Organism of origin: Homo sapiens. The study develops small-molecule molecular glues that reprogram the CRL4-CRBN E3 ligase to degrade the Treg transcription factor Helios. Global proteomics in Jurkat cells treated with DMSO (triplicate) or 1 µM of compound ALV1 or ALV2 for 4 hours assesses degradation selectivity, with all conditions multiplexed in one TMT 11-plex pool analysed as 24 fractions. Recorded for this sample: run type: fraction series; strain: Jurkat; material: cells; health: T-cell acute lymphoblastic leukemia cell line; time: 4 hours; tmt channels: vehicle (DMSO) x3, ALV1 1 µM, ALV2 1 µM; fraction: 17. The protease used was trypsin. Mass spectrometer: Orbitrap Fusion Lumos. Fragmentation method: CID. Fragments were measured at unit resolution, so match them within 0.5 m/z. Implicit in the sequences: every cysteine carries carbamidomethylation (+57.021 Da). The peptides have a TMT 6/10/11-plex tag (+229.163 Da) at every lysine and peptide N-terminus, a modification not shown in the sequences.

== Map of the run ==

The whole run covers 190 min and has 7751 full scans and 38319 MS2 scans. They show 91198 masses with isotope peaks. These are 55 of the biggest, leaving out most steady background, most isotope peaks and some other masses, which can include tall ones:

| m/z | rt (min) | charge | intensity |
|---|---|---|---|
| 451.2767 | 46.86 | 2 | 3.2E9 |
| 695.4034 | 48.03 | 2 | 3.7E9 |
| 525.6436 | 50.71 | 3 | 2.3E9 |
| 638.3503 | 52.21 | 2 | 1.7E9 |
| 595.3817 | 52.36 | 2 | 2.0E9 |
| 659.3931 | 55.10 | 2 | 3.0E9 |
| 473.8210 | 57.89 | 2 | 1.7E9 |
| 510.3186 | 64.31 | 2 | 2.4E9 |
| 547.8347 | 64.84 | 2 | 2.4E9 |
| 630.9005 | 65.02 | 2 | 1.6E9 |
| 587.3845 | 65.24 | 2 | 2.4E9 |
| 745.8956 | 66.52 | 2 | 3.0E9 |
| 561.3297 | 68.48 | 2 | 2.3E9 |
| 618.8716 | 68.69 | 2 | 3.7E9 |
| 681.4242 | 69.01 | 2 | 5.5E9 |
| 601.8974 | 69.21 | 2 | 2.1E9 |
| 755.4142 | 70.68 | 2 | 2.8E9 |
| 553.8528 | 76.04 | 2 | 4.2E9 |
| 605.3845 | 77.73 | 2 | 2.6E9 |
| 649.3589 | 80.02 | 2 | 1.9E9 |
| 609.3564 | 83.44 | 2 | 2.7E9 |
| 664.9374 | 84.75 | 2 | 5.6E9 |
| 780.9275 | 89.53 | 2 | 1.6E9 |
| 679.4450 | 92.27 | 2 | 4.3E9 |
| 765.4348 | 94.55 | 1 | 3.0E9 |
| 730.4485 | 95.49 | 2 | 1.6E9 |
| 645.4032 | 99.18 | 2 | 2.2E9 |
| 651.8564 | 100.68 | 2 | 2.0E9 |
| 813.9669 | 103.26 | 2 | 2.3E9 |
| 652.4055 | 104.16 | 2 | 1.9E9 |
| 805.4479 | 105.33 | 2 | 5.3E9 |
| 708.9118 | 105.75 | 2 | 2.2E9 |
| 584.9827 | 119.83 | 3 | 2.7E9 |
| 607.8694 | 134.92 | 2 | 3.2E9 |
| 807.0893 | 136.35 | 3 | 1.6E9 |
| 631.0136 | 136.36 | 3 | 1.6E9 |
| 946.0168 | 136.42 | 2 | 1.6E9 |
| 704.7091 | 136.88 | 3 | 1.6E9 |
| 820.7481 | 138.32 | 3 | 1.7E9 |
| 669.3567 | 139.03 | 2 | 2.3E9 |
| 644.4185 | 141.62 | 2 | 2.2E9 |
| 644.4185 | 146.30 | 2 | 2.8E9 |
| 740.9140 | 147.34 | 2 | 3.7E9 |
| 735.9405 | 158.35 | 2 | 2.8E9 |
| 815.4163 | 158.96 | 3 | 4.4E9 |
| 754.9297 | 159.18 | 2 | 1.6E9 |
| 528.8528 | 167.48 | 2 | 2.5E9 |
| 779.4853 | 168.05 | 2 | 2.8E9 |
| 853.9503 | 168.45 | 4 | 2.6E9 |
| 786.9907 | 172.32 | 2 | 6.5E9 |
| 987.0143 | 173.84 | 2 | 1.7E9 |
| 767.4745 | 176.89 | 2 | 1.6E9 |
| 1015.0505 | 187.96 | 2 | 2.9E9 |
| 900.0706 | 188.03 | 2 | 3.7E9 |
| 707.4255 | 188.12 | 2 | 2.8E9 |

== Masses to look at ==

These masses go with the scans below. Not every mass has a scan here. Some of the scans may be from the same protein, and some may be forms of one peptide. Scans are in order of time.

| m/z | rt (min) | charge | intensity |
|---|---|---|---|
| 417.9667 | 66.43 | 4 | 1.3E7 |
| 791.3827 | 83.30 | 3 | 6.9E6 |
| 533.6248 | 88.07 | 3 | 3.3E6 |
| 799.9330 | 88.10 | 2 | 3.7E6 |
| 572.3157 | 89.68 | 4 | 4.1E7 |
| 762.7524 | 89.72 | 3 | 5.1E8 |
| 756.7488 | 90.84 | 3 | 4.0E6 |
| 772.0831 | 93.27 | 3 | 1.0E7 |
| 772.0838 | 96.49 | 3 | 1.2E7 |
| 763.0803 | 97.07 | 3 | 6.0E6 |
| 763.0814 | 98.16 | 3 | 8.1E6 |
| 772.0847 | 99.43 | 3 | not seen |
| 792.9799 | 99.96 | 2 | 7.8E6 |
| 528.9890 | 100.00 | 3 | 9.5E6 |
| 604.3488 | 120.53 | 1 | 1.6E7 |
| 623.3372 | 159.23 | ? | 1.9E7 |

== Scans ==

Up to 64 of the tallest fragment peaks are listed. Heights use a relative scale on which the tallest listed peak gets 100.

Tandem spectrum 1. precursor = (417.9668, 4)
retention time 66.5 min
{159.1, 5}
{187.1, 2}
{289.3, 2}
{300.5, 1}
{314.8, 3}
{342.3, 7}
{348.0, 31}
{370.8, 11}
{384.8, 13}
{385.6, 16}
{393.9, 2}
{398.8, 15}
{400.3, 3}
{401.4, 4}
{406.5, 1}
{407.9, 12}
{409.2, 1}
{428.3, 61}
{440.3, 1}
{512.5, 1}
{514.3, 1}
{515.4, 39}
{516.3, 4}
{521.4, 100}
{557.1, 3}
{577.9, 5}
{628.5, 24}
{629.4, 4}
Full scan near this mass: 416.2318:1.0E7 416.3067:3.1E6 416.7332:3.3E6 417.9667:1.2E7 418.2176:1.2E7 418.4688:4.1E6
Leading candidate: LGDLWDYHQHR (99%)
Ions assigned: 289.3 (y(4)^2+), 370.8 (y(5)^2+), 428.3 (y(6)^2+), 521.4 (y(7)^2+), 348.0 (y(7)^3+), 577.9 (y(8)^2+), 385.6 (y(8)^3+), 400.3 (b(2)), 515.4 (b(3)), 628.5 (b(4)), 407.9 (b(5)^2+), 398.8 (b(5)-H2O^2+), 159.1 (Imm-W), 516.3 (b(3) iso1), 629.4 (b(4) iso1)

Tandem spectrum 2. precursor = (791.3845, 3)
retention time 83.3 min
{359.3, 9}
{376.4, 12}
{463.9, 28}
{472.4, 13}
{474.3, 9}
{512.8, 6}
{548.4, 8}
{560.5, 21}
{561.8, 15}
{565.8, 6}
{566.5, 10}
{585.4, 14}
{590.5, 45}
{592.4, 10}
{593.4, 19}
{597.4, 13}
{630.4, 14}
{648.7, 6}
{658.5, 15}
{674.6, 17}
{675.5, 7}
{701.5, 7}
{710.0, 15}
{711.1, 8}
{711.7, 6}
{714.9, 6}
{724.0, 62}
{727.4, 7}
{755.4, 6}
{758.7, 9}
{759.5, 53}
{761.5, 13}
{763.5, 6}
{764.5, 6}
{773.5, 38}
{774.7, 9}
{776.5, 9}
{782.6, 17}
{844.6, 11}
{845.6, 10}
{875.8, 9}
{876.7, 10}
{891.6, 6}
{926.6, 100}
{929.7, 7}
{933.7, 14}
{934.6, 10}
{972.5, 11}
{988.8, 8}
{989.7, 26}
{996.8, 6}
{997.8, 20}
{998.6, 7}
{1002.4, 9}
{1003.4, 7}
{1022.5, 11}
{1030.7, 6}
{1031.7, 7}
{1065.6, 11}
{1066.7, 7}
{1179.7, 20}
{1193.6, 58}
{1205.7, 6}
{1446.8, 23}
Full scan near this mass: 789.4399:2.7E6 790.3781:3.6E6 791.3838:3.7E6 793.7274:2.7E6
Leading candidate: QSGT[Phospho]PPGMGAPGVPGAAGVGGAGGR (50%) / QS[Phospho]GTPPGMGAPGVPGAAGVGGAGGR (35%) / another sequence or form (15%)
Ions assigned, taking the likeliest candidate: 474.3 (y(6)), 630.4 (y(8)), 701.5 (y(9)), 926.6 (y(12)), 463.9 (y(12)^2+), 1179.7 (y(15)), 590.5 (y(15)^2+), 1193.6 (b(10)), 674.6 (b(12)^2+), 1446.8 (b(13)), 724.0 (b(13)^2+), 755.4 (y(10)-NH3), 585.4 (b(4)-H3PO4), 548.4 (b(10)-H3PO4^2+), 714.9 (b(13)-H2O^2+), 891.6 (b(18)-H2O^2+), 929.7 (b(20)-H3PO4^2+), 1065.6 (b(8) or y(14)-NH3)

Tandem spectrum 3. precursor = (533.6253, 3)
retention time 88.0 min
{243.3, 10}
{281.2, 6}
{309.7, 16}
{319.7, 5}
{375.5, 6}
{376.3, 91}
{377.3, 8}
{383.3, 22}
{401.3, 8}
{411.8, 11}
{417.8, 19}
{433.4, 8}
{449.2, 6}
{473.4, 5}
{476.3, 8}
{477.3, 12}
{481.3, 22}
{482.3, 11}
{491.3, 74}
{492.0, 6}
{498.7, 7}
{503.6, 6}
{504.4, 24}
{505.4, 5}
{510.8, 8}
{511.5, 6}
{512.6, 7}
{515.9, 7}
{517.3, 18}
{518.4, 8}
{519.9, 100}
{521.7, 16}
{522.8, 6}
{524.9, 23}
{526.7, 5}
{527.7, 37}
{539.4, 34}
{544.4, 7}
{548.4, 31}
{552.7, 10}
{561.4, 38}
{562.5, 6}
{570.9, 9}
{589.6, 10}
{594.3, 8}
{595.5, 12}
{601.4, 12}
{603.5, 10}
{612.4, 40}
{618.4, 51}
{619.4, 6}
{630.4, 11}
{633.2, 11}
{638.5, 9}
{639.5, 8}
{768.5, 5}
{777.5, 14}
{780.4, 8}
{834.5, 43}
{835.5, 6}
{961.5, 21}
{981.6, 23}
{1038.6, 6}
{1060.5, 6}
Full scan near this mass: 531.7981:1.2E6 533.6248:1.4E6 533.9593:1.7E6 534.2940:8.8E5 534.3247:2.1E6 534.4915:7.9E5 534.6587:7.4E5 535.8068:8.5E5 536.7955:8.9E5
Leading candidate: STPDFGFGGQK (99%)
Ions assigned: 376.3 (y(1)), 504.4 (y(2)), 561.4 (y(3)), 281.2 (y(3)^2+), 618.4 (y(4)), 309.7 (y(4)^2+), 383.3 (y(5)^2+), 411.8 (y(6)^2+), 630.4 (b(4)), 777.5 (b(5)), 834.5 (b(6)), 417.8 (b(6)^2+), 981.6 (b(7)), 491.3 (b(7)^2+), 1038.6 (b(8)), 519.9 (b(8)^2+), 548.4 (b(9)^2+), 612.4 (b(10)^2+), 544.4 (y(3)-NH3), 601.4 (y(4)-NH3), 539.4 (b(9)-H2O^2+), 603.5 (b(10)-H2O^2+), 527.7 (p-H2O^3+), 377.3 (y(1) iso1), 505.4 (y(2) iso1), 562.5 (y(3) iso1), 619.4 (y(4) iso1), 835.5 (b(6) iso1)

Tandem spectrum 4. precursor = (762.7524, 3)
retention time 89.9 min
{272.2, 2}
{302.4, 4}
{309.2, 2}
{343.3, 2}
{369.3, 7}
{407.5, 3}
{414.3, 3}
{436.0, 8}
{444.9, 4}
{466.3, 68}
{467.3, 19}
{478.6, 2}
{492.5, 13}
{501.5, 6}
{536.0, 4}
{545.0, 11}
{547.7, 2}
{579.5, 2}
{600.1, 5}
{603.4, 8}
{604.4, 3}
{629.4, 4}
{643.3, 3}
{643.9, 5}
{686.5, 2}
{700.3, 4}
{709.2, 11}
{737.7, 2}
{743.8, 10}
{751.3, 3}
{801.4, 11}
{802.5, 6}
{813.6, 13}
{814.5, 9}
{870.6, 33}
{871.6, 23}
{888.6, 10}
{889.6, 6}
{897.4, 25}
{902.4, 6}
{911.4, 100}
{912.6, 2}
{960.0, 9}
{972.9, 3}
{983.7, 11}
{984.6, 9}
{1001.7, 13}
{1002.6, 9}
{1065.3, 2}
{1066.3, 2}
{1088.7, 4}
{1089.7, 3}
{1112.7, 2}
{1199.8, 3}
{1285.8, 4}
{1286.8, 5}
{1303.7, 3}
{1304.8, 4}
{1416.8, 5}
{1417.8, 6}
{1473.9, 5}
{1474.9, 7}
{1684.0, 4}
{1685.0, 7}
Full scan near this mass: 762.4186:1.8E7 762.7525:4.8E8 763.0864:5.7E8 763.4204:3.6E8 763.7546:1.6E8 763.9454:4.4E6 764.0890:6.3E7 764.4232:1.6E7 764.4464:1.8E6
Leading candidate: LASQGDSISSQLGPIHPPPR (99%)
Ions assigned: 272.2 (y(2)), 369.3 (y(3)), 466.3 (y(4)), 603.4 (y(5)), 302.4 (y(5)^2+), 813.6 (y(7)), 407.5 (y(7)^2+), 870.6 (y(8)), 436.0 (y(8)^2+), 983.7 (y(9)), 492.5 (y(9)^2+), 600.1 (y(11)^2+), 743.8 (y(14)^2+), 343.3 (b(1)), 414.3 (b(2)), 629.4 (b(4)), 686.5 (b(5)), 801.4 (b(6)), 888.6 (b(7)), 1001.7 (b(8)), 1088.7 (b(9)), 545.0 (b(9)^2+), 1303.7 (b(11)), 1416.8 (b(12)), 709.2 (b(12)^2+), 1473.9 (b(13)), 1684.0 (b(15)), 911.4 (b(16)^2+), 960.0 (b(17)^2+), 579.5 (b(10)-H2O^2+), 1286.8 (b(11)-NH3), 467.3 (y(4) iso1), 604.4 (y(5) iso1), 802.5 (b(6) iso1), 889.6 (b(7) iso1), 1002.6 (b(8) iso1), 1089.7 (b(9) iso1)

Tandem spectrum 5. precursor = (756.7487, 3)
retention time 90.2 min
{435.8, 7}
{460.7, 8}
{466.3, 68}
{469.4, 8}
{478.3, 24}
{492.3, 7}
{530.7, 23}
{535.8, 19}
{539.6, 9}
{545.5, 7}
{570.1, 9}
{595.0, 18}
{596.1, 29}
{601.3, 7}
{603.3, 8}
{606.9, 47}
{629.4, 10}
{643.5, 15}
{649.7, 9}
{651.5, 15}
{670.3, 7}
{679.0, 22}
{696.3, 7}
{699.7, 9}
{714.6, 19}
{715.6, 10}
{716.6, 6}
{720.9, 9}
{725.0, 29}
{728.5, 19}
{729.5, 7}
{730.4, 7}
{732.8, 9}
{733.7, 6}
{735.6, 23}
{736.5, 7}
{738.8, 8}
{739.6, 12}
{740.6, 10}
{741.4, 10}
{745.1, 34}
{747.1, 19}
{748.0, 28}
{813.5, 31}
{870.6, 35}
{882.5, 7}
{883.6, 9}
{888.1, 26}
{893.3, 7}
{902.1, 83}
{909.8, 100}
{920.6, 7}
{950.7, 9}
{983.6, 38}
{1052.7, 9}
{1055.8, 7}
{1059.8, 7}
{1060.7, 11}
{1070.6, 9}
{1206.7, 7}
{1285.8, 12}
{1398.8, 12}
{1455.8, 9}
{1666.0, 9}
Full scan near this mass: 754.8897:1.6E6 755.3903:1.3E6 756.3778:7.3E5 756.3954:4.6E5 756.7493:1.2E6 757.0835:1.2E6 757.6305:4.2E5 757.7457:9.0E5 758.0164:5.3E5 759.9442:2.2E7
Leading candidate: LASQGDSIS[Dehydrated]SQLGPIHPPPR (45%) / LASQGD[Dehydrated]SISSQLGPIHPPPR (20%) / LASQGDS[Dehydrated]ISSQLGPIHPPPR (10%) / LAS[Dehydrated]QGDSISSQLGPIHPPPR (5%) / another sequence or form (20%)
Ions assigned, taking the likeliest candidate: 466.3 (y(4)), 603.3 (y(5)), 813.5 (y(7)), 870.6 (y(8)), 435.8 (y(8)^2+), 983.6 (y(9)), 492.3 (y(9)^2+), 629.4 (b(4)), 1070.6 (b(9)), 535.8 (b(9)^2+), 1285.8 (b(11)), 643.5 (b(11)^2+), 1398.8 (b(12)), 1455.8 (b(13)), 728.5 (b(13)^2+), 1666.0 (b(15)), 902.1 (b(16)^2+), 950.7 (b(17)^2+)

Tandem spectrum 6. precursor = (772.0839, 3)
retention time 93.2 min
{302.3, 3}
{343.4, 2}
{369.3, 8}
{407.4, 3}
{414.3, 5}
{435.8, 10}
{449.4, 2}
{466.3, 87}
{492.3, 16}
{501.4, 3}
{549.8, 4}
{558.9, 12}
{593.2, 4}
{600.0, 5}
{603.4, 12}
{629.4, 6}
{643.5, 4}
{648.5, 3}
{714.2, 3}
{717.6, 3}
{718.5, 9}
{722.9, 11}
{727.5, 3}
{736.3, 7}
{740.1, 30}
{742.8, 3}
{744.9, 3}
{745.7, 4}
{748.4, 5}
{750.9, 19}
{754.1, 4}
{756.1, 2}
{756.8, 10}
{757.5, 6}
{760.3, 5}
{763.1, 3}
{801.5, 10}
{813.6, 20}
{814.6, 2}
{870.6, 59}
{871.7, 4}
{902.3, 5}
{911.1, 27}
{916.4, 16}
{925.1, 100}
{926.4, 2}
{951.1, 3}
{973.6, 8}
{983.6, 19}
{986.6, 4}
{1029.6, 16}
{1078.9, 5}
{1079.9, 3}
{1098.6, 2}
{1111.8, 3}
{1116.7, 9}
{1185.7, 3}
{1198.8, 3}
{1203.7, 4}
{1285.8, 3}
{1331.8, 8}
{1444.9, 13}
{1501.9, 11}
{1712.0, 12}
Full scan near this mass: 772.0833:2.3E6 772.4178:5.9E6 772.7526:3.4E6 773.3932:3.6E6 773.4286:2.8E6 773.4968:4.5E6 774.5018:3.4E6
Against scan 4, this peptide measures about 27.99 Da heavier. Shared peaks include that scan's y(5)^2+, y(7), y(7)^2+, y(8), y(8)^2+, y(9), y(9)^2+ and y(11)^2+. Shifted by that mass, divided by the ion's charge: scan 4's b(8) to 1029.6, b(9) to 1116.7, b(9)^2+ to 558.9, b(11) to 1331.8, b(12) to 1444.9.
Leading candidate: LASQGDS[Formyl]ISSQLGPIHPPPR (90%)
Ions assigned: 369.3 (y(3)), 466.3 (y(4)), 603.4 (y(5)), 302.3 (y(5)^2+), 813.6 (y(7)), 407.4 (y(7)^2+), 870.6 (y(8)), 435.8 (y(8)^2+), 983.6 (y(9)), 492.3 (y(9)^2+), 1111.8 (y(10)), 1198.8 (y(11)), 600.0 (y(11)^2+), 1285.8 (y(12)), 643.5 (y(12)^2+), 757.5 (y(14)^2+), 951.1 (y(18)^2+), 986.6 (y(19)^2+), 343.4 (b(1)), 414.3 (b(2)), 501.4 (b(3)), 629.4 (b(4)), 801.5 (b(6)), 1029.6 (b(8)), 1116.7 (b(9)), 558.9 (b(9)^2+), 1203.7 (b(10)), 1331.8 (b(11)), 1444.9 (b(12)), 722.9 (b(12)^2+), 1501.9 (b(13)), 1712.0 (b(15)), 925.1 (b(16)^2+), 973.6 (b(17)^2+), 1098.6 (b(9)-H2O), 1185.7 (b(10)-H2O), 916.4 (b(7) or b(16)-H2O^2+), 814.6 (y(7) iso1), 871.7 (y(8) iso1)

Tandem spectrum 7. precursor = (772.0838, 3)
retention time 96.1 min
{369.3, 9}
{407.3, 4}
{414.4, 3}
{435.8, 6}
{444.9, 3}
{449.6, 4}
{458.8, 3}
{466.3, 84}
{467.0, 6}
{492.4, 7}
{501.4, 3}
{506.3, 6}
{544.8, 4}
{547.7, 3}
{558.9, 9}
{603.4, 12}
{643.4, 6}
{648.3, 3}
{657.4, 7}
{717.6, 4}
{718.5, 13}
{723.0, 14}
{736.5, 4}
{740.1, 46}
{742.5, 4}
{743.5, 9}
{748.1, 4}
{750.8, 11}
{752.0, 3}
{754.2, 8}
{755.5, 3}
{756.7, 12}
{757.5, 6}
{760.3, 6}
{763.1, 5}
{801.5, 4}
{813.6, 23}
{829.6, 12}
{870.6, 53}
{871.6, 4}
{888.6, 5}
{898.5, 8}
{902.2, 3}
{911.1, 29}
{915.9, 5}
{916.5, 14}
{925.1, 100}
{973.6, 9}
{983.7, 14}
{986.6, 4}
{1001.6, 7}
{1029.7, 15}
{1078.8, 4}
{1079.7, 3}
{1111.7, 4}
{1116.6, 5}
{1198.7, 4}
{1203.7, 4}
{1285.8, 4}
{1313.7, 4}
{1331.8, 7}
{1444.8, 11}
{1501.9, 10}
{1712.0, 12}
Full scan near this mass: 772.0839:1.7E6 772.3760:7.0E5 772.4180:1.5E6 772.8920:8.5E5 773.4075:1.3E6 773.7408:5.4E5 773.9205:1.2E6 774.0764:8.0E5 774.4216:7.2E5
Leading candidate: LASQGDS[Formyl]ISSQLGPIHPPPR (45%) / LAS[Formyl]QGDSISSQLGPIHPPPR (30%) / LASQGDSIS[Formyl]SQLGPIHPPPR (10%) / another sequence or form (15%)
Ions assigned, taking the likeliest candidate: 369.3 (y(3)), 466.3 (y(4)), 603.4 (y(5)), 813.6 (y(7)), 407.3 (y(7)^2+), 870.6 (y(8)), 435.8 (y(8)^2+), 983.7 (y(9)), 492.4 (y(9)^2+), 1111.7 (y(10)), 1198.7 (y(11)), 1285.8 (y(12)), 643.4 (y(12)^2+), 986.6 (y(19)^2+), 414.4 (b(2)), 501.4 (b(3)), 801.5 (b(6)), 916.5 (b(7)), 1029.7 (b(8)), 1116.6 (b(9)), 558.9 (b(9)^2+), 1203.7 (b(10)), 1331.8 (b(11)), 1444.8 (b(12)), 723.0 (b(12)^2+), 1501.9 (b(13)), 1712.0 (b(15)), 925.1 (b(16)^2+), 973.6 (b(17)^2+), 1313.7 (b(11)-H2O), 742.5 (b(13)-H2O^2+), 888.6 (a(7)), 1001.6 (a(8)), 898.5 (b(7)-H2O or y(17)-H2O^2+), 871.6 (y(8) iso1)

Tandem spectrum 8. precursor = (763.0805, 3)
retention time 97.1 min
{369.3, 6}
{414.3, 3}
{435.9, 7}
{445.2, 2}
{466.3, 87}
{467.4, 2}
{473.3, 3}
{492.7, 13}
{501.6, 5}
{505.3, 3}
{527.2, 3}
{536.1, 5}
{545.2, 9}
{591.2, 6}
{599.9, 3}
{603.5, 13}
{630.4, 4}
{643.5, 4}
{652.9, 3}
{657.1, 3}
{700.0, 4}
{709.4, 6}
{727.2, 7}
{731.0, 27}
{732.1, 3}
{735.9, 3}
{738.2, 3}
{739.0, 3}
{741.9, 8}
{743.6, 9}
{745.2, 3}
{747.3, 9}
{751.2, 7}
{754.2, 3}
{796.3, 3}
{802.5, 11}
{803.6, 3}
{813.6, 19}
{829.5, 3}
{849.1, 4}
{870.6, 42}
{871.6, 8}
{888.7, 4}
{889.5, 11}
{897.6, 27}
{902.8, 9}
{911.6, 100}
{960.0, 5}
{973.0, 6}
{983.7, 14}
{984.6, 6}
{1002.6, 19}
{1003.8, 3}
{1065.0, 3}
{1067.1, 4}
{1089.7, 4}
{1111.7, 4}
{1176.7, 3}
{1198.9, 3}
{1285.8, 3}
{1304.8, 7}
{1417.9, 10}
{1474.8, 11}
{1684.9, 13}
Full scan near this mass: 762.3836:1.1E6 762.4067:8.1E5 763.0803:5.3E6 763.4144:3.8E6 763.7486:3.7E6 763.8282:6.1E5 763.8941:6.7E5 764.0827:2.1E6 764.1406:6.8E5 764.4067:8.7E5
Compared with scan 4, this peptide measures about 0.98 Da heavier. Shared peaks include scan 4's y(5), y(7), y(8), y(8)^2+, y(9), y(9)^2+, y(11)^2+ and y(14)^2+.
Leading candidate: LASQ[Deamidated]GDSISSQLGPIHPPPR (95%)
Ions assigned: 369.3 (y(3)), 466.3 (y(4)), 603.5 (y(5)), 813.6 (y(7)), 870.6 (y(8)), 435.9 (y(8)^2+), 983.7 (y(9)), 492.7 (y(9)^2+), 1111.7 (y(10)), 1198.9 (y(11)), 599.9 (y(11)^2+), 1285.8 (y(12)), 643.5 (y(12)^2+), 700.0 (y(13)^2+), 743.6 (y(14)^2+), 829.5 (y(16)^2+), 973.0 (y(19)^2+), 414.3 (b(2)), 630.4 (b(4)), 802.5 (b(6)), 889.5 (b(7)), 1002.6 (b(8)), 1089.7 (b(9)), 1176.7 (b(10)), 1304.8 (b(11)), 652.9 (b(11)^2+), 1417.9 (b(12)), 709.4 (b(12)^2+), 1474.8 (b(13)), 738.2 (b(13)^2+), 1684.9 (b(15)), 911.6 (b(16)^2+), 902.8 (b(16)-H2O^2+), 467.4 (y(4) iso1), 803.6 (b(6) iso1)

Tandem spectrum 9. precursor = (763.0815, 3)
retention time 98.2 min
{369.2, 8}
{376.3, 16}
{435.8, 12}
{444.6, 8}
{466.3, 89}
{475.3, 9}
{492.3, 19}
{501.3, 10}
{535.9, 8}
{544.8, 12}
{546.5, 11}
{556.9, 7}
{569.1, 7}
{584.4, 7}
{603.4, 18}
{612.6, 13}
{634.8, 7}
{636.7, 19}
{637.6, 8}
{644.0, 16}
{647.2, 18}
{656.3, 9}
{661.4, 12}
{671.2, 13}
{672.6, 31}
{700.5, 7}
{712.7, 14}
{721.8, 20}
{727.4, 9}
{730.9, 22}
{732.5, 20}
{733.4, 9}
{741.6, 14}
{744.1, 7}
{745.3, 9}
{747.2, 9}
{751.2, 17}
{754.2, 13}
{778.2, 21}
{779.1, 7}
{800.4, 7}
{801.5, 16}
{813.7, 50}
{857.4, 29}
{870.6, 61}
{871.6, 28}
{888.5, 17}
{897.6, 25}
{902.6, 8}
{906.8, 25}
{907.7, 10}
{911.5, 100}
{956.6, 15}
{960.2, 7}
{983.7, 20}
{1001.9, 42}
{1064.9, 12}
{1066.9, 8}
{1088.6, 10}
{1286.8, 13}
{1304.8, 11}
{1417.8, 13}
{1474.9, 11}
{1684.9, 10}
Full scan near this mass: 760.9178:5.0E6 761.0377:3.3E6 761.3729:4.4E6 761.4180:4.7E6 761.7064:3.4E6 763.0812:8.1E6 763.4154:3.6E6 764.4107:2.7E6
The same precursor as scan 8. A modification may sit on another residue here, which would move the fragments between the two sites. The peaks in common include that scan's b(15), b(16)^2+, y(3), y(4), y(5), y(7), y(8) and y(9).
Leading candidate: LASQGDSISSQ[Deamidated]LGPIHPPPR (99%)
Ions assigned: 369.2 (y(3)), 466.3 (y(4)), 603.4 (y(5)), 813.7 (y(7)), 870.6 (y(8)), 983.7 (y(9)), 556.9 (y(10)^2+), 1286.8 (y(12)), 744.1 (y(14)^2+), 888.5 (b(7)), 1088.6 (b(9)), 1304.8 (b(11)), 1417.8 (b(12)), 1474.9 (b(13)), 1684.9 (b(15)), 911.5 (b(16)^2+), 960.2 (b(17)^2+), 634.8 (y(12)-H2O^2+), 902.6 (b(16)-H2O^2+), 501.3 (b(3) or b(8)^2+), 644.0 (y(12)^2+ or b(11)-H2O^2+), 801.5 (b(6) or y(15)^2+), 871.6 (y(8) iso1)

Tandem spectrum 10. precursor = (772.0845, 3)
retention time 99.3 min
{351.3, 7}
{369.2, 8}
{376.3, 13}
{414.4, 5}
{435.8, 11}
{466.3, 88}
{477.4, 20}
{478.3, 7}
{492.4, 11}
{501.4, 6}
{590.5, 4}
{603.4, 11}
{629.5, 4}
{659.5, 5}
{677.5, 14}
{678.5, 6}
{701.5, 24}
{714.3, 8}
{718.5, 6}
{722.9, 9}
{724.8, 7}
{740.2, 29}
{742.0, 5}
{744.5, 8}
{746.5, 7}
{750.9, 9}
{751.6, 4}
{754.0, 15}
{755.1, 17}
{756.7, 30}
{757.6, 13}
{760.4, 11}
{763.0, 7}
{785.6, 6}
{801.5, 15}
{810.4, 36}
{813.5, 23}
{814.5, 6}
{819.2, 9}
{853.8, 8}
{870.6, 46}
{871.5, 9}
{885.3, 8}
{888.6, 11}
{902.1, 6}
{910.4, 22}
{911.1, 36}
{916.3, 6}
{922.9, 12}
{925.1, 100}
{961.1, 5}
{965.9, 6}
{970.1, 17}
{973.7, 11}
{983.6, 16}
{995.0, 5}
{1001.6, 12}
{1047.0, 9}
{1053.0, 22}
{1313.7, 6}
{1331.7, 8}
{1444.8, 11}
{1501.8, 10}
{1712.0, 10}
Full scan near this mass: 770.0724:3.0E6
Leading candidate: LASQGDSISS[Formyl]QLGPIHPPPR (45%) / LASQGDSIS[Formyl]SQLGPIHPPPR (40%)
Ions assigned, taking the likeliest candidate: 369.2 (y(3)), 466.3 (y(4)), 603.4 (y(5)), 813.5 (y(7)), 870.6 (y(8)), 435.8 (y(8)^2+), 983.6 (y(9)), 492.4 (y(9)^2+), 414.4 (b(2)), 501.4 (b(3)), 629.5 (b(4)), 801.5 (b(6)), 888.6 (b(7)), 1001.6 (b(8)), 1331.7 (b(11)), 1444.8 (b(12)), 722.9 (b(12)^2+), 1501.8 (b(13)), 751.6 (b(13)^2+), 1712.0 (b(15)), 925.1 (b(16)^2+), 351.3 (y(3)-H2O), 973.7 (b(17)^2+ or a(8)), 814.5 (y(7) iso1), 871.5 (y(8) iso1)

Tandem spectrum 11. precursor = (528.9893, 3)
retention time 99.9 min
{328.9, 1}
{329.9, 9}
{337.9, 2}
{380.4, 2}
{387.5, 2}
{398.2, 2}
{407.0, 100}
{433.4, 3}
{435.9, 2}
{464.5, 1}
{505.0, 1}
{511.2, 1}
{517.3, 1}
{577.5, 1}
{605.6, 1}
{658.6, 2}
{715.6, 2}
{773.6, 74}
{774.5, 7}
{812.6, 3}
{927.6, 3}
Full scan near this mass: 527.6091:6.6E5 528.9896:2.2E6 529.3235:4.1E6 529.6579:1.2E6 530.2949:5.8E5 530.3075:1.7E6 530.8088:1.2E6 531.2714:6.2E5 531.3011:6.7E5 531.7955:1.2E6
Leading candidate: FVTPVPGPQGK (99%)
Ions assigned: 433.4 (y(2)), 329.9 (y(4)^2+), 715.6 (y(5)), 812.6 (y(6)), 407.0 (y(6)^2+), 577.5 (b(3)), 773.6 (b(5)), 927.6 (b(7)), 774.5 (b(5) iso1)

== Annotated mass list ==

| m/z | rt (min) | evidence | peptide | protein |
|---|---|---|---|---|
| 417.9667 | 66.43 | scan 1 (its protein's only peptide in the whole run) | LGDLWDYHQHR | IBA57 (rests on one peptide) |
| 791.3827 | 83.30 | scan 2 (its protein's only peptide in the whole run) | QSGT[Phospho]PPGMGAPGVPGAAGVGGAGGR (site uncertain) | RELCH (rests on one peptide) |
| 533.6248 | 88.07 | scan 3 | STPDFGFGGQK | KHSRP |
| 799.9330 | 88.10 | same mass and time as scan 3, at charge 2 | STPDFGFGGQK | KHSRP |
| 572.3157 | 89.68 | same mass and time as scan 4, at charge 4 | LASQGDSISSQLGPIHPPPR | KHSRP |
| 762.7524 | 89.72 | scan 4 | LASQGDSISSQLGPIHPPPR | KHSRP |
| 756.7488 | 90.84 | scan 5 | LASQGDSIS[Dehydrated]SQLGPIHPPPR (site uncertain) | KHSRP |
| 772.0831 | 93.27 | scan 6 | LASQGDS[Formyl]ISSQLGPIHPPPR | KHSRP |
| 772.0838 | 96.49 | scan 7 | LASQGDS[Formyl]ISSQLGPIHPPPR (site uncertain) | KHSRP |
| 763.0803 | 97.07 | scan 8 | LASQ[Deamidated]GDSISSQLGPIHPPPR | KHSRP |
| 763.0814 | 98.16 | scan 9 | LASQGDSISSQ[Deamidated]LGPIHPPPR | KHSRP |
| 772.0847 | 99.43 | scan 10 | LASQGDSISS[Formyl]QLGPIHPPPR (site uncertain) | KHSRP |
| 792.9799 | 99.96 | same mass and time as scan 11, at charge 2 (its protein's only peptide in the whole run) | FVTPVPGPQGK | ZNF609 (rests on one peptide) |
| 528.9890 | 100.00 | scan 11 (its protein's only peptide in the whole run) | FVTPVPGPQGK | ZNF609 (rests on one peptide) |
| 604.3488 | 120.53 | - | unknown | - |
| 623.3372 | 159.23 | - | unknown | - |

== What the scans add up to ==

- Scans 3, 4, 5, 6, 7, 8, 9 and 10: 2 peptides of Far upstream element-binding protein 2 (KHSRP, Q92945). These scans cover residues 99-109 and 123-142 of its 711 residues.